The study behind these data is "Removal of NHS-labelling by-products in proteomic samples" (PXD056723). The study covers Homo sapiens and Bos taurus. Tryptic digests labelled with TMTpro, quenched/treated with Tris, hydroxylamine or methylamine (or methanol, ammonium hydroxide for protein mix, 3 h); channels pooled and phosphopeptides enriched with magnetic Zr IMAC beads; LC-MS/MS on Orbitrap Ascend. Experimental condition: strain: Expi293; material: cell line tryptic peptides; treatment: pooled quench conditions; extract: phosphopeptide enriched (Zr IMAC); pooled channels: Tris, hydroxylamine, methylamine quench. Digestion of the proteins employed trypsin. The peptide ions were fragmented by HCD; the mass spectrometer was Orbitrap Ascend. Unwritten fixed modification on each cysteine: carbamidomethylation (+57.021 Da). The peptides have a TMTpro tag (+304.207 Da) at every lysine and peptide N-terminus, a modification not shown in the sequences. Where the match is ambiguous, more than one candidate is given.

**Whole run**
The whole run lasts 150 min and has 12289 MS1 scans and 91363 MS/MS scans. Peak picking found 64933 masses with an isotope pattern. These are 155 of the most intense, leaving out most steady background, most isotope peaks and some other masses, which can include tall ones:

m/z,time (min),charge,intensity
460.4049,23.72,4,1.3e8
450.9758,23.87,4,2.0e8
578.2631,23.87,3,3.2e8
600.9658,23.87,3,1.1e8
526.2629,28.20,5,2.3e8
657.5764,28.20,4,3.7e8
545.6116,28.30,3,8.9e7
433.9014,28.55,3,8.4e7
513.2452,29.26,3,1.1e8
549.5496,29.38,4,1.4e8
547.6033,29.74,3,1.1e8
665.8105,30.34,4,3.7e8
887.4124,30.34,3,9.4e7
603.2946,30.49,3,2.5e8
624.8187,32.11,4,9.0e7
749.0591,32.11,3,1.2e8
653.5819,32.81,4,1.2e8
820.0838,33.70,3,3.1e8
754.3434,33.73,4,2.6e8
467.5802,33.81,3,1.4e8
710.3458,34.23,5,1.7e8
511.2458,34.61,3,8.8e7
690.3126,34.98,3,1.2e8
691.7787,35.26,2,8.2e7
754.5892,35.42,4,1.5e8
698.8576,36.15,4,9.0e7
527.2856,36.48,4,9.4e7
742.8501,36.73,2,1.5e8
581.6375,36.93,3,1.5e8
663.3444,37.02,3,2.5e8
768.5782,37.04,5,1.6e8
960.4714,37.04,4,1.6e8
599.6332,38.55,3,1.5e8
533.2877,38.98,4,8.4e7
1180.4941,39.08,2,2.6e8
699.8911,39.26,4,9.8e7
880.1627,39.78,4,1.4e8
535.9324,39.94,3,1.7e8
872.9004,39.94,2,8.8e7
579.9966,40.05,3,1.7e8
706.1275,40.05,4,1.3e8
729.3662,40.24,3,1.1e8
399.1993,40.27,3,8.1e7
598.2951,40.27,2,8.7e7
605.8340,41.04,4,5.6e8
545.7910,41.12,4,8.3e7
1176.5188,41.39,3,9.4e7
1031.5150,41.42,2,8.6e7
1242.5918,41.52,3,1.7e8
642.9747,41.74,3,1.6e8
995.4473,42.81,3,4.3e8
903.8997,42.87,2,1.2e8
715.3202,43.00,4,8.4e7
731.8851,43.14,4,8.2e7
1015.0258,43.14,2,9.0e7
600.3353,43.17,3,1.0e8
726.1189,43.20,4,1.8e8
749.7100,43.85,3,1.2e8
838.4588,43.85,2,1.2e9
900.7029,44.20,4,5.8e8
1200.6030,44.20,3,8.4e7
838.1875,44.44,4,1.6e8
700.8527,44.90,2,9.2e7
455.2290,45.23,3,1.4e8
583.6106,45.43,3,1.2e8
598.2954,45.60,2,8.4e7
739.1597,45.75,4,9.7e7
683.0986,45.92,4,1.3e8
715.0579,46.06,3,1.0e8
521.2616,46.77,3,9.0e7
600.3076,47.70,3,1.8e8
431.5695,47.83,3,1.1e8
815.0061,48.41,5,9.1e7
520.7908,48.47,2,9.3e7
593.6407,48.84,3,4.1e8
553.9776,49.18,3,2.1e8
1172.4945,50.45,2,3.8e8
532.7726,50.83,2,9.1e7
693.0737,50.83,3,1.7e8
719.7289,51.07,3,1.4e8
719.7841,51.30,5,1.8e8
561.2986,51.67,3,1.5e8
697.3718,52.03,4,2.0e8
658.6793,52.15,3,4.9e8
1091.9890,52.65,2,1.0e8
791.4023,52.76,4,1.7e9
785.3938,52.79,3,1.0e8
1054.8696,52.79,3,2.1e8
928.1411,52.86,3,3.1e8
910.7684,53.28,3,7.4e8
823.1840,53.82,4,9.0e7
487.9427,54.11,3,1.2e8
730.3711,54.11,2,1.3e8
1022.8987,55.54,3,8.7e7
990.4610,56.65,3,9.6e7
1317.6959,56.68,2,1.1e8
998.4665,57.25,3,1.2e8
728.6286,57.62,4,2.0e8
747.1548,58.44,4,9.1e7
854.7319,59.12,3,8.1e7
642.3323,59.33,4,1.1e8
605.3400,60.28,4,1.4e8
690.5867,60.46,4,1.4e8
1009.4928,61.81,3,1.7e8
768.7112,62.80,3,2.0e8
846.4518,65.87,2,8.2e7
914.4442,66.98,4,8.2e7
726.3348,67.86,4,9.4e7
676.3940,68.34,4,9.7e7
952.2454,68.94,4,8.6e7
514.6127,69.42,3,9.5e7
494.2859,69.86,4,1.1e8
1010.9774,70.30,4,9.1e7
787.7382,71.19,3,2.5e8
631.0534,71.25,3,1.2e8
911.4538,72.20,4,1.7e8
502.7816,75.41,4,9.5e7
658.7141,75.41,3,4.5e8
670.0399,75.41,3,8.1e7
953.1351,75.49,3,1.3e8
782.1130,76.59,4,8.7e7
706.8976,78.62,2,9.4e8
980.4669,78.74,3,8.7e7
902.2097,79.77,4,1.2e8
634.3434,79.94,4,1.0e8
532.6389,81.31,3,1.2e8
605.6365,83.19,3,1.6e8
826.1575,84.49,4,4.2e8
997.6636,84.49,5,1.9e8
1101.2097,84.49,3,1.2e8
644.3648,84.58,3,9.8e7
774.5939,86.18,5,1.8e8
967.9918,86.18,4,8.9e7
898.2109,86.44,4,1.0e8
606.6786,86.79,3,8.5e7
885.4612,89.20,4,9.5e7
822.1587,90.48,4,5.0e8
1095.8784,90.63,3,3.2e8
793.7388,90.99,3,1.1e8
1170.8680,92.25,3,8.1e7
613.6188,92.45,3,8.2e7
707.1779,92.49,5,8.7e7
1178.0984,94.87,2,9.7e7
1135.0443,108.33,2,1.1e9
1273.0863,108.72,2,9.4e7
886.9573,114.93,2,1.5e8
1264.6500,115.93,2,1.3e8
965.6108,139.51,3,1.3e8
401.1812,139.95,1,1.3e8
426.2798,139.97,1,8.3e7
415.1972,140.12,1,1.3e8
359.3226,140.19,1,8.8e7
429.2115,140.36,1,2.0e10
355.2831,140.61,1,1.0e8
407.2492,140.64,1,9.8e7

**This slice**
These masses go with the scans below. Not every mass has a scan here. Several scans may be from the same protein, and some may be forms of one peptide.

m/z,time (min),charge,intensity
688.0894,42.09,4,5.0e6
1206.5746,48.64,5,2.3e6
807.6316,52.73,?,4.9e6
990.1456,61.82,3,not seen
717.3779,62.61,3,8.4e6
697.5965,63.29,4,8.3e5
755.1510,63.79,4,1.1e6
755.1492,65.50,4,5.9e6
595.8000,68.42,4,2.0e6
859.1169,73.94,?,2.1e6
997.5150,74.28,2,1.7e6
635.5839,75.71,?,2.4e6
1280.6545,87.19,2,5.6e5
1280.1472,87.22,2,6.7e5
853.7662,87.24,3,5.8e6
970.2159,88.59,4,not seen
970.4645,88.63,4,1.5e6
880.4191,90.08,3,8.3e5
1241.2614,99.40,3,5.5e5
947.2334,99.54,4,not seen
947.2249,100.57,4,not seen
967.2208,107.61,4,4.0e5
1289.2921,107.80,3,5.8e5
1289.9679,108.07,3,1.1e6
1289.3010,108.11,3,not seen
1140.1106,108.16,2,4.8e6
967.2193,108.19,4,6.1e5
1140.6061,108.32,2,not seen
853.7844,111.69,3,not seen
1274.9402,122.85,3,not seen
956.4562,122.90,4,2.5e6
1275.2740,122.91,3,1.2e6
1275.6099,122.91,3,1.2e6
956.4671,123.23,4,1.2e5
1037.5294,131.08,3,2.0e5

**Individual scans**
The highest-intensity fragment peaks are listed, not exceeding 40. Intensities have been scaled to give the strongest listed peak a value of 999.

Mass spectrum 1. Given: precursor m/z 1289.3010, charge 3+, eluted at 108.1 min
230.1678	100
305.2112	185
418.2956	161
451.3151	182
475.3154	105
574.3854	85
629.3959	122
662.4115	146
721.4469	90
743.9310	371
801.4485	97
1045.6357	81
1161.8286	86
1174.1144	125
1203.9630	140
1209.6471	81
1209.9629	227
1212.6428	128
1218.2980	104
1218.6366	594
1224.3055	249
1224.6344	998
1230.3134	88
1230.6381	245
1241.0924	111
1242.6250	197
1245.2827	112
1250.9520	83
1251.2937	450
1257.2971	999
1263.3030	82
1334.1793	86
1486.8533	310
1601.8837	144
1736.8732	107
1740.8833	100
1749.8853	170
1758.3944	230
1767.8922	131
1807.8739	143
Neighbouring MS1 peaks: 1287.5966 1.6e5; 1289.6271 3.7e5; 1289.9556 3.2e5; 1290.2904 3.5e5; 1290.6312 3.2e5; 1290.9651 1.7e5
Fragment assignments: 1224.6344 b10 | 743.9310 y11²⁺ | 1486.8533 y11 | 305.2112 whole tag | 451.3151 y1 | 418.2956 b1 | 662.4115 y3 | 629.3959 y8²⁺ | 475.3154 b2 | 721.4469 b4 | 574.3854 b3 | 1045.6357 y6
Peptide call: IGVFNTSGGSHS(ph)GQNS(ph)GTLNGGDVINLRPNK
Confidence: 15%
Also possible: IGVFNTS(ph)GGSHSGQNS(ph)GTLNGGDVINLRPNK, probability 10%; IGVFNTSGGSHS(ph)GQNSGT(ph)LNGGDVINLRPNK, probability 10%; IGVFNTS(ph)GGSHS(ph)GQNSGTLNGGDVINLRPNK, probability 5%
The peaks do not settle the modification site.
Protein: Ras-related protein Rab-23 (RAB23, Q9ULC3), if the peptide is right

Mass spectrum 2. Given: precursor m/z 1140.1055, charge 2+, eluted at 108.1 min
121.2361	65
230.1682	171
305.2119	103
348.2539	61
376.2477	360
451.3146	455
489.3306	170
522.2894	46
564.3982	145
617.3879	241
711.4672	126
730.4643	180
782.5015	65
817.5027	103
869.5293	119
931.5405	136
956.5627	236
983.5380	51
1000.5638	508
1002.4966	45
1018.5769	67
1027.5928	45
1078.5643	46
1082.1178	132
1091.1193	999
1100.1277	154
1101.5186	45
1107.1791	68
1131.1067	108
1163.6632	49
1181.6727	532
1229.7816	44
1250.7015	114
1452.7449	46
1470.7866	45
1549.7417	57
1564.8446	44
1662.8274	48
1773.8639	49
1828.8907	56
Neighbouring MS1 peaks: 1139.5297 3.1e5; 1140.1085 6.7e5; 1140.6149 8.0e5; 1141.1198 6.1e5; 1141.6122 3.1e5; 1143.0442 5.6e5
Fragment assignments: 1091.1193 prec-H3PO4²⁺ | 1181.6727 y9 | 1000.5638 b7-H3PO4 | 451.3146 y1 | 376.2477 b1 | 617.3879 b3 | 956.5627 y6 | 730.4643 b4 | 489.3306 b2 | 564.3982 y2 | 931.5405 b6 | 711.4672 y3 | 869.5293 y5 | 1250.7015 y10-H3PO4 | 1131.1067 prec-H2O²⁺ | 305.2119 whole tag | 817.5027 b5 | 782.5015 y4 | 348.2539 a1 | 1549.7417 y12 | 1828.8907 b15 | 1163.6632 y9-H2O | 1773.8639 y14-NH3 | 1662.8274 y13 | 1027.5928 y7 | 1564.8446 y13-H3PO4
Peptide call: ALQLSNS(ph)PGASSAFLK
Confidence: 99%
Protein: A-kinase anchor protein 13 (AKAP13, Q12802)

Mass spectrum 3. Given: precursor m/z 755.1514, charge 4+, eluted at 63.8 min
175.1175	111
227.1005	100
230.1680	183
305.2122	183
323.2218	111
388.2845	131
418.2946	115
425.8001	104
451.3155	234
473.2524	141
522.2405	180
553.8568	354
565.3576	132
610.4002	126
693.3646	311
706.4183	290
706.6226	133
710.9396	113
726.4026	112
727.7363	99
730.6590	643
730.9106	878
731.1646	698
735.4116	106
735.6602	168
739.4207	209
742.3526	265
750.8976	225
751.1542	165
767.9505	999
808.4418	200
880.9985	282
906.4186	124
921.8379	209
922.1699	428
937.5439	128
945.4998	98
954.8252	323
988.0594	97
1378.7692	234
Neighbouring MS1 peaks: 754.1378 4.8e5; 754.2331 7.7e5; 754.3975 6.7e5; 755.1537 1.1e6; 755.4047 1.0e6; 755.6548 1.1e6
Fragment assignments: 767.9505 b8²⁺ | 730.9106 prec-H3PO4⁴⁺ 13C | 731.1646 prec-H3PO4⁴⁺ 13C2 | 730.6590 prec-H3PO4⁴⁺ | 553.8568 b4²⁺ | 693.3646 y10-H3PO4²⁺ | 880.9985 b10²⁺ | 742.3526 y10²⁺ | 451.3155 y1 | 750.8976 prec-NH3⁴⁺ | 739.4207 y4 | 808.4418 y5-H3PO4 | 305.2122 whole tag | 522.2405 y6²⁺ | 751.1542 prec-NH3⁴⁺ 13C | 473.2524 y6-H3PO4²⁺ | 565.3576 y2 | 937.5439 b11²⁺ | 610.4002 b5²⁺ | 906.4186 y5 | 418.2946 b1 | 425.8001 b2²⁺ | 227.1005 int. PE | 945.4998 y6-H3PO4 | 988.0594 b12²⁺
Peptide call: LKQQIAEDPELTHS(ph)SSNK
Confidence: 95%
Protein: Ras-related protein Rab-23 (RAB23, Q9ULC3)

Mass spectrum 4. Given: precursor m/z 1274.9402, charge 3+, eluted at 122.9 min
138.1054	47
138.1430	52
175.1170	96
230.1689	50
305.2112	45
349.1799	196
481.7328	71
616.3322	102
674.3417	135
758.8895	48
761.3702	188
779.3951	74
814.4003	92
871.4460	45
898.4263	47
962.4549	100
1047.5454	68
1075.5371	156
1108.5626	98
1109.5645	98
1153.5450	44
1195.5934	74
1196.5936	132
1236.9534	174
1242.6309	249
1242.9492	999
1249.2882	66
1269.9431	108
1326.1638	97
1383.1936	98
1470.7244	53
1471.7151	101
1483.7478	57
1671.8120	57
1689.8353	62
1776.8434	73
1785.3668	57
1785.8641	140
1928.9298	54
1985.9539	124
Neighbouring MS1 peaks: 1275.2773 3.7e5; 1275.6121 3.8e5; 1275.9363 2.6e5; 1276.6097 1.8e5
Fragment assignments: 349.1799 y3 | 761.3702 y7 | 1075.5371 b8-H3PO4 | 674.3417 y6 | 616.3322 b3 | 962.4549 b7-H3PO4 | 1109.5645 y10 13C | 1108.5626 y10 | 175.1170 y1 | 814.4003 b13-H3PO4²⁺ | 779.3951 b4 | 1195.5934 y11 | 481.7328 b7-H3PO4²⁺ | 1470.7244 y13 | 898.4263 y8 | 305.2112 whole tag
Peptide call: SSHYGGS(ph)LPNVNQIGSGLAEFQSPLHSPLDSSR
Confidence: 90%
Protein: CREB-regulated transcription coactivator 2 (CRTC2, Q53ET0)

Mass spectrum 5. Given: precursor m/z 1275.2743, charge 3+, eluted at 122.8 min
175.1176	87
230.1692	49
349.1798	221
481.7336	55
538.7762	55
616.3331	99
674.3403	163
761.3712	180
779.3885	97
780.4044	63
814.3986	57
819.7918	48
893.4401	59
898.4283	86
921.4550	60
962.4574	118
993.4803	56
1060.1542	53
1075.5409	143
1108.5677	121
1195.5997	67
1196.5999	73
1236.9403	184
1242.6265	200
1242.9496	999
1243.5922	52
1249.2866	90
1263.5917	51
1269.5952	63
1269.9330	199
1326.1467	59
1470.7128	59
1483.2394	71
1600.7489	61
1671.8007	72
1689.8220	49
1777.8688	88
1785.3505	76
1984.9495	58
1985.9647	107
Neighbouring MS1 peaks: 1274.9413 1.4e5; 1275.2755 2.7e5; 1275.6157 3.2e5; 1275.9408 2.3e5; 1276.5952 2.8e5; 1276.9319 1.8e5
Fragment assignments: 349.1798 y3 | 761.3712 y7 | 674.3403 y6 | 1075.5409 b8-H3PO4 | 1108.5677 y10 | 962.4574 b7-H3PO4 | 1985.9647 y19 13C | 616.3331 b3 | 779.3885 b4 | 175.1176 y1 | 898.4283 y8 | 1196.5999 y11 13C | 1671.8007 b29-NH3²⁺ | 1195.5997 y11 | 1470.7128 y13 | 893.4401 b6 | 1984.9495 y19 | 814.3986 b13-H3PO4²⁺ | 481.7336 b7-H3PO4²⁺
Peptide call: SSHYGGS(ph)LPNVNQIGSGLAEFQSPLHSPLDSSR at M+1
Confidence: 55%
Also possible: SSHYGGS(ph)LPNVNQIGSGLAEFQ(deam)SPLHSPLDSSR, probability 25%
Deamidation and a 13C precursor both add about 1 Da.
Protein: CREB-regulated transcription coactivator 2 (CRTC2, Q53ET0), if the peptide is right

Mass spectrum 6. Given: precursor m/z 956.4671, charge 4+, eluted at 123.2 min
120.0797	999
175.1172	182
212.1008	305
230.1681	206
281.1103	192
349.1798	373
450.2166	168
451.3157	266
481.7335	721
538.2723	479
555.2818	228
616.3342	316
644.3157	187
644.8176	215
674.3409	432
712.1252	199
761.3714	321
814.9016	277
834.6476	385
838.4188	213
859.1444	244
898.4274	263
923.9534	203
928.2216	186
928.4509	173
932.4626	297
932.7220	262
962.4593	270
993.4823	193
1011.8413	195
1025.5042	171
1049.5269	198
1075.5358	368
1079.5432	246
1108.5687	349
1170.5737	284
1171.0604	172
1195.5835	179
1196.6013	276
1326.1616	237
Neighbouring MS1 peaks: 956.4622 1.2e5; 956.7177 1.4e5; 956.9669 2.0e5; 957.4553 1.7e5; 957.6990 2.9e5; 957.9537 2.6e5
Same neutral mass as scan 4, at another charge and at about the same time. Recurring here: scan 4's b3, y1, y3, y6, y7, y8, y10 and y11.
Fragment assignments: 120.0797 F immonium | 481.7335 b7-H3PO4²⁺ | 538.2723 b8-H3PO4²⁺ | 674.3409 y6 | 349.1798 y3 | 1075.5358 b8-H3PO4 | 1108.5687 y10 | 761.3714 y7 | 616.3342 b3 | 212.1008 int. PN | 1170.5737 y22²⁺ | 962.4593 b7-H3PO4 | 898.4274 y8 | 1049.5269 y20²⁺ | 175.1172 y1 | 1195.5835 y11
Peptide call: SSHYGGS(ph)LPNVNQIGSGLAEFQSPLHSPLDSSR
Confidence: 75%
Also possible: SS(ph)HYGGSLPNVNQIGSGLAEFQSPLHSPLDSSR, probability 5%; S(ph)SHYGGSLPNVNQIGSGLAEFQSPLHSPLDSSR, probability 5%
The peaks do not settle the modification site.
Protein: CREB-regulated transcription coactivator 2 (CRTC2, Q53ET0)

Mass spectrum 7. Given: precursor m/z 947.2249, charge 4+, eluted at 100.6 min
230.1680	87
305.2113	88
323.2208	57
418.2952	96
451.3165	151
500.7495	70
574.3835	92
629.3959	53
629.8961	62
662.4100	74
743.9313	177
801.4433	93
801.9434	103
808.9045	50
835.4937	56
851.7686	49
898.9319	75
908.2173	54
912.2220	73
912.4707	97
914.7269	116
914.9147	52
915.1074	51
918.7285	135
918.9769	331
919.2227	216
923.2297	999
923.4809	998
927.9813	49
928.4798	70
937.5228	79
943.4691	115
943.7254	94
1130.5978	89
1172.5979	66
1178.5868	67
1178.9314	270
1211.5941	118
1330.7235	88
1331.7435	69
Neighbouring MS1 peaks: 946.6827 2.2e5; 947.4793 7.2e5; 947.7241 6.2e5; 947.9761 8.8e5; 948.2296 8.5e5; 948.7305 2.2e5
Fragment assignments: 743.9313 y11²⁺ | 451.3165 y1 | 418.2952 b1 | 574.3835 b3 | 305.2113 whole tag | 662.4100 y3 | 629.8961 y8²⁺ 13C | 835.4937 b5 | 629.3959 y8²⁺
Peptide call: IGVFNTS(ph)GGSHSGQNSGTLNGGDVINLRPNK
Confidence: 15%
Also possible: IGVFNTSGGSHSGQNS(ph)GTLNGGDVINLRPNK, probability 10%; IGVFNTSGGSHS(ph)GQNSGTLNGGDVINLRPNK, probability 10%; IGVFNTSGGS(ph)HSGQNSGTLNGGDVINLRPNK, probability 10%
The peaks do not settle the modification site.
Protein: Ras-related protein Rab-23 (RAB23, Q9ULC3), if the peptide is right

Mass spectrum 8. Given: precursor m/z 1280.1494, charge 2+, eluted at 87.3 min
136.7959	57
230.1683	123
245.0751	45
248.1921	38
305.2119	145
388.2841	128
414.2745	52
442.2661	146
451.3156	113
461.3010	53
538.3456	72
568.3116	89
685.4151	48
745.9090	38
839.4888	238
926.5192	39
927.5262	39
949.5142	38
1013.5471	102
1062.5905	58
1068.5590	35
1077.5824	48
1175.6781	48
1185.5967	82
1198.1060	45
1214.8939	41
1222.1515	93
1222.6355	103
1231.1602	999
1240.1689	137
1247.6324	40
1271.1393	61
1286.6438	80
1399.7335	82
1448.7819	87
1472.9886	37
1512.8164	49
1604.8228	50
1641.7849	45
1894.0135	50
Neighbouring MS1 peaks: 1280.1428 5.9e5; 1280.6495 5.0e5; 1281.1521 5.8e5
Fragment assignments: 1231.1602 prec-H3PO4²⁺ | 839.4888 y5 | 442.2661 b1 | 305.2119 whole tag | 451.3156 y1 | 1013.5471 y7 | 568.3116 b3-H3PO4 | 1448.7819 b12-H3PO4 | 1399.7335 y11 | 1185.5967 y9 | 1286.6438 y10 | 538.3456 y2 | 1271.1393 prec-H2O²⁺ | 1062.5905 b8-H3PO4 | 414.2745 a1 | 1894.0135 y16 | 1512.8164 y12 | 1175.6781 b9-H3PO4 | 685.4151 y3 | 927.5262 y6 13C | 926.5192 y6 | 949.5142 b7-H3PO4
Peptide call: HGS(ph)GPNIILTGDSSPGFSK
Confidence: 99%
Protein: CREB-regulated transcription coactivator 2 (CRTC2, Q53ET0)

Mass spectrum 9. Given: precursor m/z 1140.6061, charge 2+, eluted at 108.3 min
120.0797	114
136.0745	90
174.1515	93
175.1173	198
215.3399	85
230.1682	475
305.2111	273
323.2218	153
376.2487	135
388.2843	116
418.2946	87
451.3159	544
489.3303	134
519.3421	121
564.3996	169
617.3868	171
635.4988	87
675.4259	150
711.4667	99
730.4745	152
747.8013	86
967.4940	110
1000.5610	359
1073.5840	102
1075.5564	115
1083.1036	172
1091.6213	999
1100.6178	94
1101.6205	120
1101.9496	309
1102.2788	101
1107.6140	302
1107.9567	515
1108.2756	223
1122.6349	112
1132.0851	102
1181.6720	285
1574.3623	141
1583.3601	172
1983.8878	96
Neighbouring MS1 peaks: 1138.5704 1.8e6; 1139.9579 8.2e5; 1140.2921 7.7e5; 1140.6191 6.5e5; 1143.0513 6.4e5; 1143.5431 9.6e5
Fragment assignments: 451.3159 y1 | 1000.5610 b7-H3PO4 | 1181.6720 y9 | 305.2111 whole tag | 617.3868 b3 | 564.3996 y2 | 730.4745 b4 | 376.2487 b1 | 489.3303 b2 | 120.0797 F immonium | 711.4667 y3
Peptide call: ALQLSNS(ph)PGASSAFLK at M+1
Confidence: 70%
Also possible: ALQLS(ph)NSPGASSAFLK at M+1, probability 25%
The peaks do not settle the modification site.
Protein: A-kinase anchor protein 13 (AKAP13, Q12802)

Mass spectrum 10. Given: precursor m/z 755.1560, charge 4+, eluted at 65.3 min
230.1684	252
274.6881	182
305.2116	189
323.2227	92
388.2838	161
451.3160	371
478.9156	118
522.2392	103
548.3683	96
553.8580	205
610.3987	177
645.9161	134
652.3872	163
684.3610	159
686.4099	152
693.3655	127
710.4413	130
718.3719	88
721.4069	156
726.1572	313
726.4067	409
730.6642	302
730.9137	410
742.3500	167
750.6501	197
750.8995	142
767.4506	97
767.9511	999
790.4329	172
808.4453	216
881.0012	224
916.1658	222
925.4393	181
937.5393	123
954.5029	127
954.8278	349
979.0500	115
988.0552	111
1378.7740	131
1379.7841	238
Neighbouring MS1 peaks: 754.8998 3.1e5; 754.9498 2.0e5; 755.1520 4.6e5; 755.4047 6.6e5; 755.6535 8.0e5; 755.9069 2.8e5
Same precursor as scan 3, but 2 min later. A modification may sit on another residue here, which would move the fragments between the two sites. Shared peaks include scan 3's b5²⁺, b8²⁺, b10²⁺, b11²⁺, b12²⁺, y1, y6²⁺ and y10²⁺.
Fragment assignments: 767.9511 b8²⁺ | 730.9137 prec-H3PO4⁴⁺ 13C | 451.3160 y1 | 730.6642 prec-H3PO4⁴⁺ | 881.0012 b10²⁺ | 808.4453 y5-H3PO4 | 553.8580 b4²⁺ | 750.6501 prec-H2O⁴⁺ | 305.2116 whole tag | 610.3987 b5²⁺ | 742.3500 y10²⁺ | 652.3872 y3 | 721.4069 y4-H3PO4 | 750.8995 prec-NH3⁴⁺ | 645.9161 b6²⁺ | 710.4413 b7²⁺ | 693.3655 y10-H3PO4²⁺ | 937.5393 b11²⁺ | 979.0500 b12-H2O²⁺ | 988.0552 b12²⁺ | 522.2392 y6²⁺
Peptide call: LKQQIAEDPELTHSS(ph)SNK
Confidence: 90%
Also possible: LKQQIAEDPELTHS(ph)SSNK, probability 5%
The peaks do not settle the modification site.
Protein: Ras-related protein Rab-23 (RAB23, Q9ULC3)

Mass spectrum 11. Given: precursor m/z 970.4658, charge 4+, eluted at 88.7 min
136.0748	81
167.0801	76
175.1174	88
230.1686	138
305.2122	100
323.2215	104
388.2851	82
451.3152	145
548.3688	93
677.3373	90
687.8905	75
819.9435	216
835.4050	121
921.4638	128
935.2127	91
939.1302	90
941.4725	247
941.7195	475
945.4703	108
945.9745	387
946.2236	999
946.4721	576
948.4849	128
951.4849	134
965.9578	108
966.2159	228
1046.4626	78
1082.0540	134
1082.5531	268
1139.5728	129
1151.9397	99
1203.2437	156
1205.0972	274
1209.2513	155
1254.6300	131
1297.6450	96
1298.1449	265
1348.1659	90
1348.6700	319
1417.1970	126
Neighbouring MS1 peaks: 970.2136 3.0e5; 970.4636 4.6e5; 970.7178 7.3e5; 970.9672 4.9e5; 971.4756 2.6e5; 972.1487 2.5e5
Fragment assignments: 1348.6700 y25²⁺ 13C | 1082.5531 y20²⁺ 13C | 1298.1449 y24²⁺ 13C | 966.2159 prec-NH3⁴⁺ 13C | 819.9435 y15²⁺ | 1082.0540 y20²⁺ | 948.4849 b7-H3PO4 | 835.4050 b6-H3PO4 | 965.9578 prec-NH3⁴⁺ | 305.2122 whole tag | 1297.6450 y24²⁺ | 1348.1659 y25²⁺ | 677.3373 b4-H3PO4 | 175.1174 y1 | 136.0748 Y immonium | 1046.4626 b7 | 687.8905 y13²⁺
Peptide call: TS(ph)SDSALHTSVMNPSPQDTYPGPTPPSILPSRR at M+1
Confidence: 25%
Also possible: TSS(ph)DSALHTSVMNPSPQDTYPGPTPPSILPSRR at M+1, probability 20%; T(ph)SSDSALHTSVMNPSPQDTYPGPTPPSILPSRR at M+1, probability 20%; TSSDS(ph)ALHTSVMNPSPQDTYPGPTPPSILPSRR at M+1, probability 15%
The peaks do not settle the modification site.
Protein: CREB-regulated transcription coactivator 2 (CRTC2, Q53ET0), if the peptide is right

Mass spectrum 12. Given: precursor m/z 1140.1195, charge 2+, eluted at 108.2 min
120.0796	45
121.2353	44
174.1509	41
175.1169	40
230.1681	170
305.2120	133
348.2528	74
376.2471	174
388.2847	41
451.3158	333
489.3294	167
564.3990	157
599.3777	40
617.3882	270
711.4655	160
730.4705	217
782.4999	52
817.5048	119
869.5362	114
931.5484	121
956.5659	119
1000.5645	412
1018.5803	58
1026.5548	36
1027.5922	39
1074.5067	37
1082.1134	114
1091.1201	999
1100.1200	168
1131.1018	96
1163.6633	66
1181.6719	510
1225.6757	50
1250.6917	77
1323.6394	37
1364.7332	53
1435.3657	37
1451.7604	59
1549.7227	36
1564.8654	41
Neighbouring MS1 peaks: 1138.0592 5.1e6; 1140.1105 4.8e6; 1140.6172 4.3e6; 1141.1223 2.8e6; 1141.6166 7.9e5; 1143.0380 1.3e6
The same precursor as scan 2 and at about the same time. Shared peaks include scan 2's y1, y2, y3, y4, y5, y6, y7 and y9.
Fragment assignments: 1091.1201 prec-H3PO4²⁺ | 1181.6719 y9 | 1000.5645 b7-H3PO4 | 451.3158 y1 | 617.3882 b3 | 730.4705 b4 | 376.2471 b1 | 489.3294 b2 | 711.4655 y3 | 564.3990 y2 | 305.2120 whole tag | 931.5484 b6 | 817.5048 b5 | 956.5659 y6 | 869.5362 y5 | 1131.1018 prec-H2O²⁺ | 1250.6917 y10-H3PO4 | 348.2528 a1 | 1163.6633 y9-H2O | 1451.7604 y12-H3PO4 | 1364.7332 y11-H3PO4 | 782.4999 y4 | 1225.6757 b10-H3PO4 | 120.0796 F immonium | 1564.8654 y13-H3PO4 | 599.3777 b3-H2O | 1027.5922 y7 | 1323.6394 b10
Peptide call: ALQLSNS(ph)PGASSAFLK
Confidence: 99%
Protein: A-kinase anchor protein 13 (AKAP13, Q12802)

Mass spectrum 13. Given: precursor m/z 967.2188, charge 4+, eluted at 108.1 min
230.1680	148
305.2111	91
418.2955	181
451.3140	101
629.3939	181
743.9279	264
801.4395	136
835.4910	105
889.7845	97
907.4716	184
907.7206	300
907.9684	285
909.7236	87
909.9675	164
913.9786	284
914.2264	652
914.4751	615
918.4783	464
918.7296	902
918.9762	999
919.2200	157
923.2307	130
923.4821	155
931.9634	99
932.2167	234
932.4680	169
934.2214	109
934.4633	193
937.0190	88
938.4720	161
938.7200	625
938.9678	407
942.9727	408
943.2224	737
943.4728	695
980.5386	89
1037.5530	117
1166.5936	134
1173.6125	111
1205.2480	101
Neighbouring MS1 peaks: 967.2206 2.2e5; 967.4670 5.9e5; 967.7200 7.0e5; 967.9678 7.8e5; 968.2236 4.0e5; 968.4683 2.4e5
Fragment assignments: no assignments
Peptide call: no confident match

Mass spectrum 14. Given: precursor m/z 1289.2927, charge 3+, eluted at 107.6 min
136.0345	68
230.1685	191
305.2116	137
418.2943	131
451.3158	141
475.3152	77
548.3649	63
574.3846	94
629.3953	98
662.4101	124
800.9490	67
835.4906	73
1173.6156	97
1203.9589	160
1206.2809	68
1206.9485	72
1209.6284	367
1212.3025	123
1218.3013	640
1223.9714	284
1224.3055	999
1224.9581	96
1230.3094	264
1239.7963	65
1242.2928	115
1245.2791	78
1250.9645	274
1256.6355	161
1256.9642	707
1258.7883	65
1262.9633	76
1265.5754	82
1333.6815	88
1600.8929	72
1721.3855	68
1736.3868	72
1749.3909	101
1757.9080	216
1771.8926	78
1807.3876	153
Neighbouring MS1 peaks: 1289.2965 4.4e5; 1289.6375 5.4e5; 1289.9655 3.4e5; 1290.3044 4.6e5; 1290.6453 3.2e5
Fragment assignments: 1256.6355 prec-H3PO4³⁺ | 451.3158 y1 | 305.2116 whole tag | 418.2943 b1 | 662.4101 y3 | 629.3953 y8²⁺ | 574.3846 b3 | 475.3152 b2 | 835.4906 b5 | 1600.8929 y12 | 800.9490 y12²⁺
Peptide call: IGVFNTS(ph)GGSHSGQNS(ph)GTLNGGDVINLRPNK
Confidence: 15%
Also possible: IGVFNTS(ph)GGSHS(ph)GQNSGTLNGGDVINLRPNK, probability 10%; IGVFNTS(ph)GGS(ph)HSGQNSGTLNGGDVINLRPNK, probability 10%; IGVFNT(ph)SGGSHSGQNS(ph)GTLNGGDVINLRPNK, probability 10%
The peaks do not settle the modification site.
Protein: Ras-related protein Rab-23 (RAB23, Q9ULC3), if the peptide is right

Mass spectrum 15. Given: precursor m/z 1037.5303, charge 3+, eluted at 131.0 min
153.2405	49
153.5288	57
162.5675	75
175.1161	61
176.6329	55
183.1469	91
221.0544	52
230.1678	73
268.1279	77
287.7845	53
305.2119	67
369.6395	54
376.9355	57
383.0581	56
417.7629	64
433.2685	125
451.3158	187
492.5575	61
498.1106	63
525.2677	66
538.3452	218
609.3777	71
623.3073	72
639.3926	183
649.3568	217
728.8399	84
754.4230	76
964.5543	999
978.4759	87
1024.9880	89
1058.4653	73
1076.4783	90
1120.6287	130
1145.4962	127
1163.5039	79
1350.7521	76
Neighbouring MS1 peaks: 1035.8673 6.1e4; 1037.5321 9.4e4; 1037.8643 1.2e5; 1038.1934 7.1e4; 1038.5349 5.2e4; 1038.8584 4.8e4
Fragment assignments: 964.5543 y6 | 538.3452 y2 | 649.3568 b3-H3PO4 | 451.3158 y1 | 639.3926 y3 | 1145.4962 b7-H2O | 433.2685 b1 | 1076.4783 b6 | 1163.5039 b7 | 754.4230 y4 | 1058.4653 b6-H2O | 305.2119 whole tag
Peptide call: QFS(ph)PTMSPTLSSITQGVPLDTSK
Confidence: 90%
Protein: CREB-regulated transcription coactivator 2 (CRTC2, Q53ET0)

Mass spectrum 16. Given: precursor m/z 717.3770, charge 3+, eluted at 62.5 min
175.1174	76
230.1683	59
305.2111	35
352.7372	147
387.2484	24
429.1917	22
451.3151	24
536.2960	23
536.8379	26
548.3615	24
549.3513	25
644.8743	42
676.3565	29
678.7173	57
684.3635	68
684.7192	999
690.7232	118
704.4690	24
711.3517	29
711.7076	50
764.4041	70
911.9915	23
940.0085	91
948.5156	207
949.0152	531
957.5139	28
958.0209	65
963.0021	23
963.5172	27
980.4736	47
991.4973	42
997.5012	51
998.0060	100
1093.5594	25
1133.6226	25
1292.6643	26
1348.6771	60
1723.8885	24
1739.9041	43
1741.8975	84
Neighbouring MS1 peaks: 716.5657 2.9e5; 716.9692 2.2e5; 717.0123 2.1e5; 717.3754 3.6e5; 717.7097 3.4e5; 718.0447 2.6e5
Fragment assignments: 684.7192 prec-H3PO4³⁺ | 352.7372 y3²⁺ | 175.1174 y1 | 764.4041 b5 | 1348.6771 b11-H3PO4 | 711.7076 prec-NH3³⁺ | 980.4736 b7 | 644.8743 y9-H3PO4²⁺ | 305.2111 whole tag | 536.8379 y7-H3PO4²⁺ | 1093.5594 b8 | 387.2484 y4-H3PO4²⁺ | 704.4690 y3 | 536.2960 b3
Peptide call: SGSLDSELSVS(ph)PKR
Confidence: 95%
Protein: A-kinase anchor protein 13 (AKAP13, Q12802)

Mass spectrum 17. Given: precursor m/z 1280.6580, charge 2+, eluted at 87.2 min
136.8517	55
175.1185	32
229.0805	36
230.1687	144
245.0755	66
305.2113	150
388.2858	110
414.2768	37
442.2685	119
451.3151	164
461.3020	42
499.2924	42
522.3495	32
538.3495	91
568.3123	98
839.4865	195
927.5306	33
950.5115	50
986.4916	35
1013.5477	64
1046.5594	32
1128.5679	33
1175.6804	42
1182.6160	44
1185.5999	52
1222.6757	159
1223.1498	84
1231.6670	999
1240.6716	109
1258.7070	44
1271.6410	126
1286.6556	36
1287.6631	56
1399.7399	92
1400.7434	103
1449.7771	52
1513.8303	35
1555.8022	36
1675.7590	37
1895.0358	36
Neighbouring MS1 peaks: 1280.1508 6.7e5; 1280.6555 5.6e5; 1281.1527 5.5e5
Fragment assignments: 839.4865 y5 | 451.3151 y1 | 305.2113 whole tag | 1271.6410 prec-NH3²⁺ | 442.2685 b1 | 1400.7434 y11 13C | 568.3123 b3-H3PO4 | 1399.7399 y11 | 538.3495 y2 | 1013.5477 y7 | 1287.6631 y10 13C | 1185.5999 y9 | 1175.6804 b9-H3PO4 | 499.2924 b2 | 414.2768 a1 | 1286.6556 y10 | 1128.5679 y8
Peptide call: HGS(ph)GPNIILTGDSSPGFSK at M+1
Confidence: 98%
Protein: CREB-regulated transcription coactivator 2 (CRTC2, Q53ET0)

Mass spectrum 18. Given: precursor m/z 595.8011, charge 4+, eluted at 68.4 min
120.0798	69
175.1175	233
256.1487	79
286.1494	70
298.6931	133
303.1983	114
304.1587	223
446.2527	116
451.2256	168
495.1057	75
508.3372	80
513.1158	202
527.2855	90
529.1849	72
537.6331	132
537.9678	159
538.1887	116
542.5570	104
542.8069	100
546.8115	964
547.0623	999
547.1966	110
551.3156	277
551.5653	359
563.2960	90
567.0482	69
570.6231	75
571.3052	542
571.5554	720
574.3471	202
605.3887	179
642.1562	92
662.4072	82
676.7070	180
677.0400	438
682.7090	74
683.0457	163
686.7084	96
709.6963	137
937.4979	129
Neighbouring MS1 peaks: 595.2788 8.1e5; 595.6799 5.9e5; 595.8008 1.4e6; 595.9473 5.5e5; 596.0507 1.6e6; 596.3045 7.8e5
Fragment assignments: 571.5554 prec-H3PO4⁴⁺ 13C | 571.3052 prec-H3PO4⁴⁺ | 574.3471 b3-H3PO4 | 605.3887 y3 | 303.1983 y3²⁺ | 662.4072 y4 | 508.3372 y2 | 120.0798 F immonium
Peptide call: SLS(ph)PFRRHS(ph)WGPGK
Confidence: 40%
Also possible: S(ph)LSPFRRHS(ph)WGPGK, probability 10%
The peaks do not settle the modification site.
Protein: A-kinase anchor protein 13 (AKAP13, Q12802), if the peptide is right

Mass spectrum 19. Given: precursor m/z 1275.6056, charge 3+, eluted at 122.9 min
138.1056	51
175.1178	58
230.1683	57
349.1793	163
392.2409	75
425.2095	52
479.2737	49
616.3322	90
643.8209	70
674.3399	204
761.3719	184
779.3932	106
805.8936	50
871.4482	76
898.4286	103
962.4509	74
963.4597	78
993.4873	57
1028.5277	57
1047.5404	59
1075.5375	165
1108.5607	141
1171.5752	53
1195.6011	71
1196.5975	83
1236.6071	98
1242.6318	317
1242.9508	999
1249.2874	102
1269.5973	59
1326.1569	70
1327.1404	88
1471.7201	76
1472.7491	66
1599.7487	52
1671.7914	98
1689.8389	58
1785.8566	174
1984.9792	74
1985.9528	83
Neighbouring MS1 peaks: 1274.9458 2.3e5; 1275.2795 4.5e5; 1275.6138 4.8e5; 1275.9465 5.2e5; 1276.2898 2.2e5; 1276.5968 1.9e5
Fragment assignments: 1242.6318 prec-H3PO4³⁺ | 674.3399 y6 | 761.3719 y7 | 1075.5375 b8-H3PO4 | 349.1793 y3 | 1108.5607 y10 | 779.3932 b4 | 898.4286 y8 | 1671.7914 y15 | 616.3322 b3 | 1985.9528 y19 | 1196.5975 y11 13C | 963.4597 b7-H3PO4 13C | 1471.7201 y13 | 392.2409 b1 | 962.4509 b7-H3PO4 | 1195.6011 y11 | 643.8209 b10-H3PO4²⁺ | 1326.1569 y25²⁺ | 1269.5973 prec-NH3³⁺ | 175.1178 y1 | 993.4873 y19²⁺ | 425.2095 int. PNVN | 479.2737 b2
Peptide call: SSHYGGS(ph)LPNVNQIGSGLAEFQ(deam)SPLHSPLDSSR at M+1
Confidence: 35%
Also possible: SSHYGGS(ph)LPNVNQIGSGLAEFQSPLHSPLDSSR at M+2, probability 20%; SSHYGGS(ph)LPNVN(deam)QIGSGLAEFQSPLHSPLDSSR at M+1, probability 20%; SSHYGGS(ph)LPNVNQ(deam)IGSGLAEFQSPLHSPLDSSR at M+1, probability 10%
Deamidation and a 13C precursor both add about 1 Da.
Protein: CREB-regulated transcription coactivator 2 (CRTC2, Q53ET0)

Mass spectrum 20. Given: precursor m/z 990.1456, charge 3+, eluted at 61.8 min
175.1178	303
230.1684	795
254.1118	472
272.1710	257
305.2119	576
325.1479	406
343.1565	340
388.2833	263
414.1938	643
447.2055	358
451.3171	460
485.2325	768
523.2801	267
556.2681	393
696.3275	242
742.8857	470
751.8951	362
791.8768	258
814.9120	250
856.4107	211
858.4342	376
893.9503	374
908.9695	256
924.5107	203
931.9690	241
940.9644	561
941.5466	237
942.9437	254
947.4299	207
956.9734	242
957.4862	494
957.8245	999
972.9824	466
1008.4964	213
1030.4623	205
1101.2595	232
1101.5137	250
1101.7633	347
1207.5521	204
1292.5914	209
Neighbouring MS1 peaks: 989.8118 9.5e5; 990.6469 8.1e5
Fragment assignments: no assignments
Peptide call: no peptide assigned

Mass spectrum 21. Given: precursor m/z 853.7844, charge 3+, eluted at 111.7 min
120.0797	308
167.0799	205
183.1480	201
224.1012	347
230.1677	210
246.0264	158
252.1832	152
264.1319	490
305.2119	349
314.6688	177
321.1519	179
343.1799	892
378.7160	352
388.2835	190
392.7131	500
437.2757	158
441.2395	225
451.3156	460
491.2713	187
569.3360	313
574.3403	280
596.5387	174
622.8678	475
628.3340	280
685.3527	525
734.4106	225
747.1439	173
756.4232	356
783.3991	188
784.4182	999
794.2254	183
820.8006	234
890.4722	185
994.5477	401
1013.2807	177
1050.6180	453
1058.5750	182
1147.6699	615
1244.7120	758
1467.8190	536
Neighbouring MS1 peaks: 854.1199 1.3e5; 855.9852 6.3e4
Fragment assignments: 784.4182 b5 | 343.1799 b4²⁺ | 1244.7120 y12 | 1147.6699 y11 | 1467.8190 y15-H3PO4 | 685.3527 b4 | 392.7131 b5²⁺ | 622.8678 y12²⁺ | 1050.6180 y10 | 994.5477 b7 | 756.4232 a5 | 305.2119 whole tag | 569.3360 y5 | 574.3403 y11²⁺ | 628.3340 b3 | 441.2395 b6²⁺ | 734.4106 y15-H3PO4²⁺ | 783.3991 y15²⁺ | 491.2713 b2 | 890.4722 b16-H3PO4²⁺ | 314.6688 b3²⁺
Peptide call: ADHGVPLPGS(ph)PPPTVALPLPSR
Confidence: 99%
Protein: Ubiquitin carboxyl-terminal hydrolase (UFC1, A0AAF6Z9X3, Bos taurus)

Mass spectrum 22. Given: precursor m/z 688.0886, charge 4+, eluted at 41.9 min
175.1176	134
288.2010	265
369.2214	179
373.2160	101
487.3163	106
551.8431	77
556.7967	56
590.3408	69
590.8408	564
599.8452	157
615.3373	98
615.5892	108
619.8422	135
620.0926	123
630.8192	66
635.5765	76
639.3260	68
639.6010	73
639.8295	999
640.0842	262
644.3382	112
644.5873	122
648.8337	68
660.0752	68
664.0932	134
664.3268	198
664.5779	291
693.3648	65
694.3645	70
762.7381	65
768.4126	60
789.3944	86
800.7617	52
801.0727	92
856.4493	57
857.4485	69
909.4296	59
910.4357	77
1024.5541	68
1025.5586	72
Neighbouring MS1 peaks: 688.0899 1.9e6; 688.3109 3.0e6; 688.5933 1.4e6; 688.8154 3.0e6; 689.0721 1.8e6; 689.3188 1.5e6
Fragment assignments: no assignments
Peptide call: no peptide assigned

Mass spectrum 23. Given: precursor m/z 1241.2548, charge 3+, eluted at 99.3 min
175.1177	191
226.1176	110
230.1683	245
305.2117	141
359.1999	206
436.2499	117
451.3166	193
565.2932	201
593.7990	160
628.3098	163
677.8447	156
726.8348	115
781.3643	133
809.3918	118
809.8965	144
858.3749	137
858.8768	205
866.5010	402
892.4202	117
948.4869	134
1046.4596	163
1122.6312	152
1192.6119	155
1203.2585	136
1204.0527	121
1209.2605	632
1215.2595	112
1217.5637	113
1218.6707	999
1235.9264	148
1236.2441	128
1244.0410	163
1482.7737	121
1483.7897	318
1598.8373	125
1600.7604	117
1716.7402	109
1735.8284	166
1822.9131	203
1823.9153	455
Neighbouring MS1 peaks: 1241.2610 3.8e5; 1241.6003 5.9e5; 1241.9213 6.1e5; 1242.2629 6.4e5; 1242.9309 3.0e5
Fragment assignments: 1218.6707 y12 | 866.5010 y8 | 359.1999 y3 | 858.8768 b13²⁺ 13C | 1822.9131 y17 | 175.1177 y1 | 1046.4596 b7 | 593.7990 b9-H3PO4²⁺ | 809.8965 b13-H3PO4²⁺ 13C | 305.2117 whole tag | 858.3749 b13²⁺ | 948.4869 b7-H3PO4 | 1482.7737 y14 | 809.3918 b13-H3PO4²⁺ | 726.8348 b11-H2O²⁺
Peptide call: TSS(ph)DSALHTSVMNPSPQDTYPGPTPPSILPSR
Confidence: 25%
Also possible: TS(ph)SDSALHTSVMNPSPQDTYPGPTPPSILPSR, probability 25%; TSSDS(ph)ALHTSVMNPSPQDTYPGPTPPSILPSR, probability 20%; T(ph)SSDSALHTSVMNPSPQDTYPGPTPPSILPSR, probability 20%
The peaks do not settle the modification site.
Protein: CREB-regulated transcription coactivator 2 (CRTC2, Q53ET0)

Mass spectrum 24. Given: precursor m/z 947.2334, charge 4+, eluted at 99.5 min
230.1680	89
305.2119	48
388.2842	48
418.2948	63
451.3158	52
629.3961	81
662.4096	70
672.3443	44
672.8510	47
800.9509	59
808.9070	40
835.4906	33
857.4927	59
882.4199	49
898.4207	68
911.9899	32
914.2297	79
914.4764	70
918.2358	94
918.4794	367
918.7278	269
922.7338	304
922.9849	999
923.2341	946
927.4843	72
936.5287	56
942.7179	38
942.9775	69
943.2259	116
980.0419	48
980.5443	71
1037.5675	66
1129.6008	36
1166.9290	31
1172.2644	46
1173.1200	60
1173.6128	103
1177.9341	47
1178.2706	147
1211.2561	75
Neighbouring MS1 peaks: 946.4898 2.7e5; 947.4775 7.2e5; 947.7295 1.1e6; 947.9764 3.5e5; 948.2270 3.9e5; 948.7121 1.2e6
Fragment assignments: 922.9849 prec-H3PO4⁴⁺ 13C | 923.2341 prec-H3PO4⁴⁺ 13C2 | 922.7338 prec-H3PO4⁴⁺ | 943.2259 prec-NH3⁴⁺ 13C | 1173.6128 y20²⁺ 13C | 629.3961 y8²⁺ | 980.5443 y16²⁺ 13C | 662.4096 y3 | 942.9775 prec-NH3⁴⁺ | 418.2948 b1 | 1173.1200 y20²⁺ | 857.4927 y13²⁺ | 800.9509 y12²⁺ | 451.3158 y1 | 305.2119 whole tag | 980.0419 y16²⁺ | 672.8510 b11-H3PO4²⁺ 13C | 672.3443 b11-H3PO4²⁺ | 942.7179 prec-H2O⁴⁺ | 1129.6008 y19²⁺ | 835.4906 b5
Peptide call: IGVFNTS(ph)GGSHSGQNSGTLNGGDVINLRPNK
Confidence: 35%
Also possible: IGVFNTSGGS(ph)HSGQNSGTLNGGDVINLRPNK, probability 30%; IGVFNT(ph)SGGSHSGQNSGTLNGGDVINLRPNK, probability 20%
The peaks do not settle the modification site.
Protein: Ras-related protein Rab-23 (RAB23, Q9ULC3)

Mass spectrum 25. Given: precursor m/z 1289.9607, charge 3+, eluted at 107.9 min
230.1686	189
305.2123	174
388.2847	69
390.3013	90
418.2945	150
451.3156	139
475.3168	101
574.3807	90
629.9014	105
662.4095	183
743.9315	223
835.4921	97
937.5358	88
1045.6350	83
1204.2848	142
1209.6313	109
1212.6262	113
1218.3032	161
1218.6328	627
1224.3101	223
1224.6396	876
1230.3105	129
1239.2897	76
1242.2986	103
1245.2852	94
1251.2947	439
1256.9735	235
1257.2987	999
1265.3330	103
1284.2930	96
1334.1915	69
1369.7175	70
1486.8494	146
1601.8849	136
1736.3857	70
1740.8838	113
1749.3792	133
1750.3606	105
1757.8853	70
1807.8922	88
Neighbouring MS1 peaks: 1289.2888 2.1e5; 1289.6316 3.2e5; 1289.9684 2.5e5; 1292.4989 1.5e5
Fragment assignments: 1257.2987 prec-H3PO4³⁺ 13C | 1224.6396 b10 | 1256.9735 prec-H3PO4³⁺ | 743.9315 y11²⁺ | 662.4095 y3 | 305.2123 whole tag | 418.2945 b1 | 1486.8494 y11 | 451.3156 y1 | 1601.8849 y12 | 475.3168 b2 | 835.4921 b5 | 390.3013 a1 | 574.3807 b3 | 1045.6350 y6
Peptide call: IGVFNTSGGSHS(ph)GQNS(ph)GTLN(deam)GGDVINLRPNK at M+1
Confidence: 75%
Protein: Ras-related protein Rab-23 (RAB23, Q9ULC3), if the peptide is right

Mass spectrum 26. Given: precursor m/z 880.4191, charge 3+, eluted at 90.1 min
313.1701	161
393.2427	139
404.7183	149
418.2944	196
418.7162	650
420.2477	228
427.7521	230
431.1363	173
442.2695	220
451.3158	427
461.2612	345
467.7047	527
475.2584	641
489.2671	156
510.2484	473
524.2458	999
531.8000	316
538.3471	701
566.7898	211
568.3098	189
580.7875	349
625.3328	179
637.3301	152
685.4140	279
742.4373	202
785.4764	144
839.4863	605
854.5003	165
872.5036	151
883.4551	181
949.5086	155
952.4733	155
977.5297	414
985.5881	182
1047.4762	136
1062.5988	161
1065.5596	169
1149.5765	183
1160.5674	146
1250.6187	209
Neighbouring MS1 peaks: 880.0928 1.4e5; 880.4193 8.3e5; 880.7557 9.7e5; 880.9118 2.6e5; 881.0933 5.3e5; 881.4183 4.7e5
Against scan 8, this peptide measures about 79.95 Da heavier. Shared peaks include scan 8's b1, y1, y2, y3 and y5.
Fragment assignments: 524.2458 b7²⁺ | 538.3471 y2 | 418.7162 b6-H3PO4²⁺ | 475.2584 b7-H3PO4²⁺ | 839.4863 y5 | 467.7047 b6²⁺ | 451.3158 y1 | 580.7875 b8²⁺ | 531.8000 b8-H3PO4²⁺ | 685.4140 y3 | 420.2477 y5²⁺ | 442.2695 b1 | 742.4373 y4 | 568.3098 b3-H3PO4 | 625.3328 b4-H3PO4 | 313.1701 b4-H3PO4²⁺ | 1062.5988 b8-H3PO4 | 949.5086 b7-H3PO4 | 637.3301 b9²⁺ | 1160.5674 b8 | 1047.4762 b7
Peptide call: HGS(ph)GPNIILTGDSS(ph)PGFSK
Confidence: 70%
Also possible: HGS(ph)GPNIILTGDS(ph)SPGFSK, probability 20%
The peaks do not settle the modification site.
Protein: CREB-regulated transcription coactivator 2 (CRTC2, Q53ET0)

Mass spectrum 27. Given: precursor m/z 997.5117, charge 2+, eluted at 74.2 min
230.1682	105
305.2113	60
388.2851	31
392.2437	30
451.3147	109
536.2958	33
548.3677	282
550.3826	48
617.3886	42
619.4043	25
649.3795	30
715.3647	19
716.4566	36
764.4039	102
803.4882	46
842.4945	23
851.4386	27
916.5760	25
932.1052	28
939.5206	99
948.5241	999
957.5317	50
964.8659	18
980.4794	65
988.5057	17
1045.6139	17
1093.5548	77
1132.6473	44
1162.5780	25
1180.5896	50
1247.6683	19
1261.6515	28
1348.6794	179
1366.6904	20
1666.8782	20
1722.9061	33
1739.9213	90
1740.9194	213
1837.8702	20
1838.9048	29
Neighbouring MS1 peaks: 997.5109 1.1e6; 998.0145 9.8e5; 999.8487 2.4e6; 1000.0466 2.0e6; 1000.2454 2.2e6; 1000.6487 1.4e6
Against scan 16, this peptide measures about 156.10 Da lighter. The peaks in common include that scan's b3, b5, b7 and b8. Shifted by that mass: scan 16's y3 to 548.3677 (y2 here).
Fragment assignments: 948.5241 prec-H3PO4²⁺ | 548.3677 y2 | 1348.6794 b11-H3PO4 | 451.3147 y1 | 764.4039 b5 | 1093.5548 b8 | 980.4794 b7 | 305.2113 whole tag | 1180.5896 b9 | 803.4882 y5-H3PO4 | 1132.6473 y8-H3PO4 | 617.3886 y3-H3PO4 | 716.4566 y4-H3PO4 | 536.2958 b3 | 392.2437 b1 | 649.3795 b4 | 1261.6515 b10-H2O | 851.4386 b6 | 916.5760 y6-H3PO4 | 1162.5780 b9-H2O | 1247.6683 y9-H3PO4 | 715.3647 y3 | 988.5057 prec-H2O²⁺ | 1045.6139 y7-H3PO4
Peptide call: SGSLDSELSVS(ph)PK
Confidence: 99%
Protein: A-kinase anchor protein 13 (AKAP13, Q12802)

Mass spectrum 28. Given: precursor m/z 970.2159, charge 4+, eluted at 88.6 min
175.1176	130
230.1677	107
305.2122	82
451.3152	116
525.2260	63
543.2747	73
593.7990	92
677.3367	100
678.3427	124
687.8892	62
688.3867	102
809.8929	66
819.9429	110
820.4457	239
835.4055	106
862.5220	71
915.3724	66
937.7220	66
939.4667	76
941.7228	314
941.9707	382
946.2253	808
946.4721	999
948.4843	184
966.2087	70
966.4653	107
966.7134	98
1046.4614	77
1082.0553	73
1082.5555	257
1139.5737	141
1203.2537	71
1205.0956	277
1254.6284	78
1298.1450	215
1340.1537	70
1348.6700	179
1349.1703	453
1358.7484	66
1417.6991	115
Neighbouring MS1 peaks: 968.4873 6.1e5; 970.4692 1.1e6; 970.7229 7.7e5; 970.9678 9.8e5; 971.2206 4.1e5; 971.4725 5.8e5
Fragment assignments: 948.4843 b7-H3PO4 | 175.1176 y1 | 819.9429 y15²⁺ | 835.4055 b6-H3PO4 | 688.3867 y13²⁺ 13C | 677.3367 b4-H3PO4 | 593.7990 b9-H3PO4²⁺ | 305.2122 whole tag | 1046.4614 b7 | 1082.0553 y20²⁺ | 543.2747 b8-H3PO4²⁺ | 915.3724 b6-H2O | 687.8892 y13²⁺
Peptide call: TS(ph)SDSALHTSVMNPSPQDTYPGPTPPSILPSRR
Confidence: 40%
Also possible: TSS(ph)DSALHTSVMNPSPQDTYPGPTPPSILPSRR, probability 25%; T(ph)SSDSALHTSVMNPSPQDTYPGPTPPSILPSRR, probability 15%
The peaks do not settle the modification site.
Protein: CREB-regulated transcription coactivator 2 (CRTC2, Q53ET0)

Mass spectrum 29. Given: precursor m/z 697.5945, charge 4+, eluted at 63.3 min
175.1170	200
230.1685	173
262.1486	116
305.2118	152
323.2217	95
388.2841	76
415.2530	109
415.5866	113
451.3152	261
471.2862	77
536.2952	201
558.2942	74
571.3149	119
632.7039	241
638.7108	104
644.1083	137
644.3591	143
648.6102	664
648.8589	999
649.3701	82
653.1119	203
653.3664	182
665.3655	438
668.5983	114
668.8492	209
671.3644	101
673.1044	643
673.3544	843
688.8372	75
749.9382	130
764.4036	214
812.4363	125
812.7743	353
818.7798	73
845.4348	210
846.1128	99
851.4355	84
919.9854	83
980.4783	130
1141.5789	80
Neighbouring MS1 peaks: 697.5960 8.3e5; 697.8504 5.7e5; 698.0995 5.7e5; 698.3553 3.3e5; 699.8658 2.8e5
Against scan 16, the neutral mass is about 637.24 Da heavier. Recurring here: scan 16's b3, b5, b7 and y1. Shifted by that mass, divided by the ion's charge: that scan's y3²⁺ to 671.3644 (y8²⁺ here).
Fragment assignments: 673.3544 prec-H3PO4⁴⁺ 13C | 673.1044 prec-H3PO4⁴⁺ | 764.4036 b5 | 536.2952 b3 | 175.1170 y1 | 305.2118 whole tag | 980.4783 b7 | 262.1486 y2 | 671.3644 y8²⁺ | 851.4355 b6 | 919.9854 y13-H3PO4²⁺ | 558.2942 y5-H3PO4
Peptide call: SGSLDSELSVS(ph)PKRNS(ph)ISR
Confidence: 65%
Also possible: SGSLDSELS(ph)VSPKRNS(ph)ISR, probability 15%; SGSLDSELSVS(ph)PKRNSIS(ph)R, probability 5%
The peaks do not settle the modification site.
Protein: A-kinase anchor protein 13 (AKAP13, Q12802)

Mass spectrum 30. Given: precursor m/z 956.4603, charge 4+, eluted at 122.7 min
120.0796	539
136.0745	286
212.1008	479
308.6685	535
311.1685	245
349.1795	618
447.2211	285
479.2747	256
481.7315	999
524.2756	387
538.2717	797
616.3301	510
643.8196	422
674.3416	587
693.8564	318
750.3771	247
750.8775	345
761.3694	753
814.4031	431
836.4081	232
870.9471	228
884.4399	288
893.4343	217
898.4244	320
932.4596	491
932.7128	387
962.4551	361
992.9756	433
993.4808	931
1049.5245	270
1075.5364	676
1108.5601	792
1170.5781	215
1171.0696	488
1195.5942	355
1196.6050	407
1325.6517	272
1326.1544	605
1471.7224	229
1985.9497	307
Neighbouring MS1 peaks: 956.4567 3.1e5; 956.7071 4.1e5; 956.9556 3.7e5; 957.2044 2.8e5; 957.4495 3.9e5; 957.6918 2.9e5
The same neutral mass as scan 4, in a different charge state and at about the same time. Shared peaks include that scan's b3, y3, y6, y7, y8, y10 and y11.
Fragment assignments: 481.7315 b7-H3PO4²⁺ | 993.4808 y19²⁺ 13C | 538.2717 b8-H3PO4²⁺ | 1108.5601 y10 | 761.3694 y7 | 1075.5364 b8-H3PO4 | 349.1795 y3 | 1326.1544 y25²⁺ 13C | 674.3416 y6 | 120.0796 F immonium | 308.6685 b3²⁺ | 616.3301 b3 | 1171.0696 y22²⁺ 13C | 212.1008 int. PN | 992.9756 y19²⁺ | 814.4031 b13-H3PO4²⁺ | 643.8196 b10-H3PO4²⁺ | 1196.6050 y11 13C | 962.4551 b7-H3PO4 | 1195.5942 y11 | 750.8775 b12-H3PO4²⁺ 13C | 898.4244 y8 | 136.0745 Y immonium | 447.2211 b6²⁺ | 1325.6517 y25²⁺ | 1049.5245 y20²⁺ | 479.2747 b2 | 750.3771 b12-H3PO4²⁺ | 311.1685 int. PNV | 836.4081 b5 | 870.9471 b14-H3PO4²⁺ | 893.4343 b6 | 1170.5781 y22²⁺
Peptide call: SSHYGGS(ph)LPNVNQIGSGLAEFQSPLHSPLDSSR
Confidence: 99%
Protein: CREB-regulated transcription coactivator 2 (CRTC2, Q53ET0)

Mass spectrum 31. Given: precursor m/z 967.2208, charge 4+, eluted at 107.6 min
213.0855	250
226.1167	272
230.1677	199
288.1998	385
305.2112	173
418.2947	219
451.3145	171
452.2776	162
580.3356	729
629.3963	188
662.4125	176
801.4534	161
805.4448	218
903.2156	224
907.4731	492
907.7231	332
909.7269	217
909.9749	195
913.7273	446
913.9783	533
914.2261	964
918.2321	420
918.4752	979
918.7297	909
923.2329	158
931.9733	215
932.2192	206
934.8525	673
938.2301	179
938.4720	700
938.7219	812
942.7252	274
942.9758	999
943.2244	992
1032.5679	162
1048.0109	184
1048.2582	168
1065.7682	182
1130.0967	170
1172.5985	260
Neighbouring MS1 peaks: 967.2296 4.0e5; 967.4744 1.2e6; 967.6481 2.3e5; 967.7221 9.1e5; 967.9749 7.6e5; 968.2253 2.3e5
Fragment assignments: 942.9758 prec-H3PO4⁴⁺ 13C | 943.2244 prec-H3PO4⁴⁺ 13C2 | 942.7252 prec-H3PO4⁴⁺ | 418.2947 b1 | 629.3963 y8²⁺ | 662.4125 y3 | 451.3145 y1
Peptide call: IGVFNT(ph)SGGS(ph)HSGQNSGTLNGGDVINLRPNK
Confidence: 5%
Also possible: IGVFNT(ph)SGGSHSGQNS(ph)GTLNGGDVINLRPNK, probability 5%; IGVFNT(ph)S(ph)GGSHSGQNSGTLNGGDVINLRPNK, probability 5%; IGVFNT(ph)SGGSHS(ph)GQNSGTLNGGDVINLRPNK, probability 5%
The peaks do not settle the modification site.
Protein: Ras-related protein Rab-23 (RAB23, Q9ULC3), if the peptide is right

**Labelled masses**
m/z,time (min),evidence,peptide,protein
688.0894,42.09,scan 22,unlabelled,-
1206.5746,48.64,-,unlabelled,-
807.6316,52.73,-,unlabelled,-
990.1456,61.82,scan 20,unlabelled,-
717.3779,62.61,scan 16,SGSLDSELSVS(ph)PKR,AKAP13
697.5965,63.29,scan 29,SGSLDSELSVS(ph)PKRNS(ph)ISR (site uncertain),AKAP13
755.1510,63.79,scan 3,LKQQIAEDPELTHS(ph)SSNK,RAB23
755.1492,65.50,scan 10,LKQQIAEDPELTHSS(ph)SNK (site uncertain),RAB23
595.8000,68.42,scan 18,SLS(ph)PFRRHS(ph)WGPGK (only a guess),"AKAP13, if the peptide is right"
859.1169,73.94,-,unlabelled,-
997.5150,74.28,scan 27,SGSLDSELSVS(ph)PK,AKAP13
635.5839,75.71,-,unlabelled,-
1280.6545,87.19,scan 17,HGS(ph)GPNIILTGDSSPGFSK at M+1,CRTC2
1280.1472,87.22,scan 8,HGS(ph)GPNIILTGDSSPGFSK,CRTC2
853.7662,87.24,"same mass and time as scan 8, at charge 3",HGS(ph)GPNIILTGDSSPGFSK,CRTC2
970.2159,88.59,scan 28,TS(ph)SDSALHTSVMNPSPQDTYPGPTPPSILPSRR (site uncertain),CRTC2
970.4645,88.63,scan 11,TS(ph)SDSALHTSVMNPSPQDTYPGPTPPSILPSRR at M+1 (only a guess),"CRTC2, if the peptide is right"
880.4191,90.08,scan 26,HGS(ph)GPNIILTGDSS(ph)PGFSK (site uncertain),CRTC2
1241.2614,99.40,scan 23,TSS(ph)DSALHTSVMNPSPQDTYPGPTPPSILPSR (site uncertain),CRTC2
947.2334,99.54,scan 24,IGVFNTS(ph)GGSHSGQNSGTLNGGDVINLRPNK (site uncertain),RAB23
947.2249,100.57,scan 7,IGVFNTS(ph)GGSHSGQNSGTLNGGDVINLRPNK (only a guess),"RAB23, if the peptide is right"
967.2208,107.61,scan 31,IGVFNT(ph)SGGS(ph)HSGQNSGTLNGGDVINLRPNK (only a guess),"RAB23, if the peptide is right"
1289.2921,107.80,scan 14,IGVFNTS(ph)GGSHSGQNS(ph)GTLNGGDVINLRPNK (only a guess),"RAB23, if the peptide is right"
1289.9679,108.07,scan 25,IGVFNTSGGSHS(ph)GQNS(ph)GTLN(deam)GGDVINLRPNK at M+1 (uncertain),"RAB23, if the peptide is right"
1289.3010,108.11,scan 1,IGVFNTSGGSHS(ph)GQNS(ph)GTLNGGDVINLRPNK (only a guess),"RAB23, if the peptide is right"
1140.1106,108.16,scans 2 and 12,ALQLSNS(ph)PGASSAFLK,AKAP13
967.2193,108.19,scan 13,unlabelled,-
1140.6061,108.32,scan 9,ALQLSNS(ph)PGASSAFLK at M+1 (site uncertain),AKAP13
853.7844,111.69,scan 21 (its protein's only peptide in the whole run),ADHGVPLPGS(ph)PPPTVALPLPSR,UFC1 (rests on one peptide)
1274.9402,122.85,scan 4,SSHYGGS(ph)LPNVNQIGSGLAEFQSPLHSPLDSSR,CRTC2
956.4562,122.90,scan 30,SSHYGGS(ph)LPNVNQIGSGLAEFQSPLHSPLDSSR,CRTC2
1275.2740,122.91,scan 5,SSHYGGS(ph)LPNVNQIGSGLAEFQSPLHSPLDSSR at M+1 (uncertain),"CRTC2, if the peptide is right"
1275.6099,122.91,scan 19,SSHYGGS(ph)LPNVNQIGSGLAEFQ(deam)SPLHSPLDSSR at M+1 (uncertain),CRTC2
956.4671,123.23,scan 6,SSHYGGS(ph)LPNVNQIGSGLAEFQSPLHSPLDSSR (site uncertain),CRTC2
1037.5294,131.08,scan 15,QFS(ph)PTMSPTLSSITQGVPLDTSK,CRTC2

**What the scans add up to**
- Scans 2, 9, 12, 16, 27 and 29: 4 peptides of A-kinase anchor protein 13 (AKAP13, Q12802). These scans cover residues 977-992 and 2718-2736 of its 2813 residues. Scan 18 may belong here too.
- Scans 3, 10 and 24: 2 peptides of Ras-related protein Rab-23 (RAB23, Q9ULC3). These scans cover residues 173-221 of its 237 residues. Scans 1, 7, 14, 25 and 31 may belong here too.
- Scans 4, 6, 8, 15, 17, 19, 23, 26, 28 and 30: 5 peptides of CREB-regulated transcription coactivator 2 (CRTC2, Q53ET0). These scans cover residues 64-96, 169-201, 454-476 and 611-629 of its 693 residues. Scans 5 and 11 may belong here too.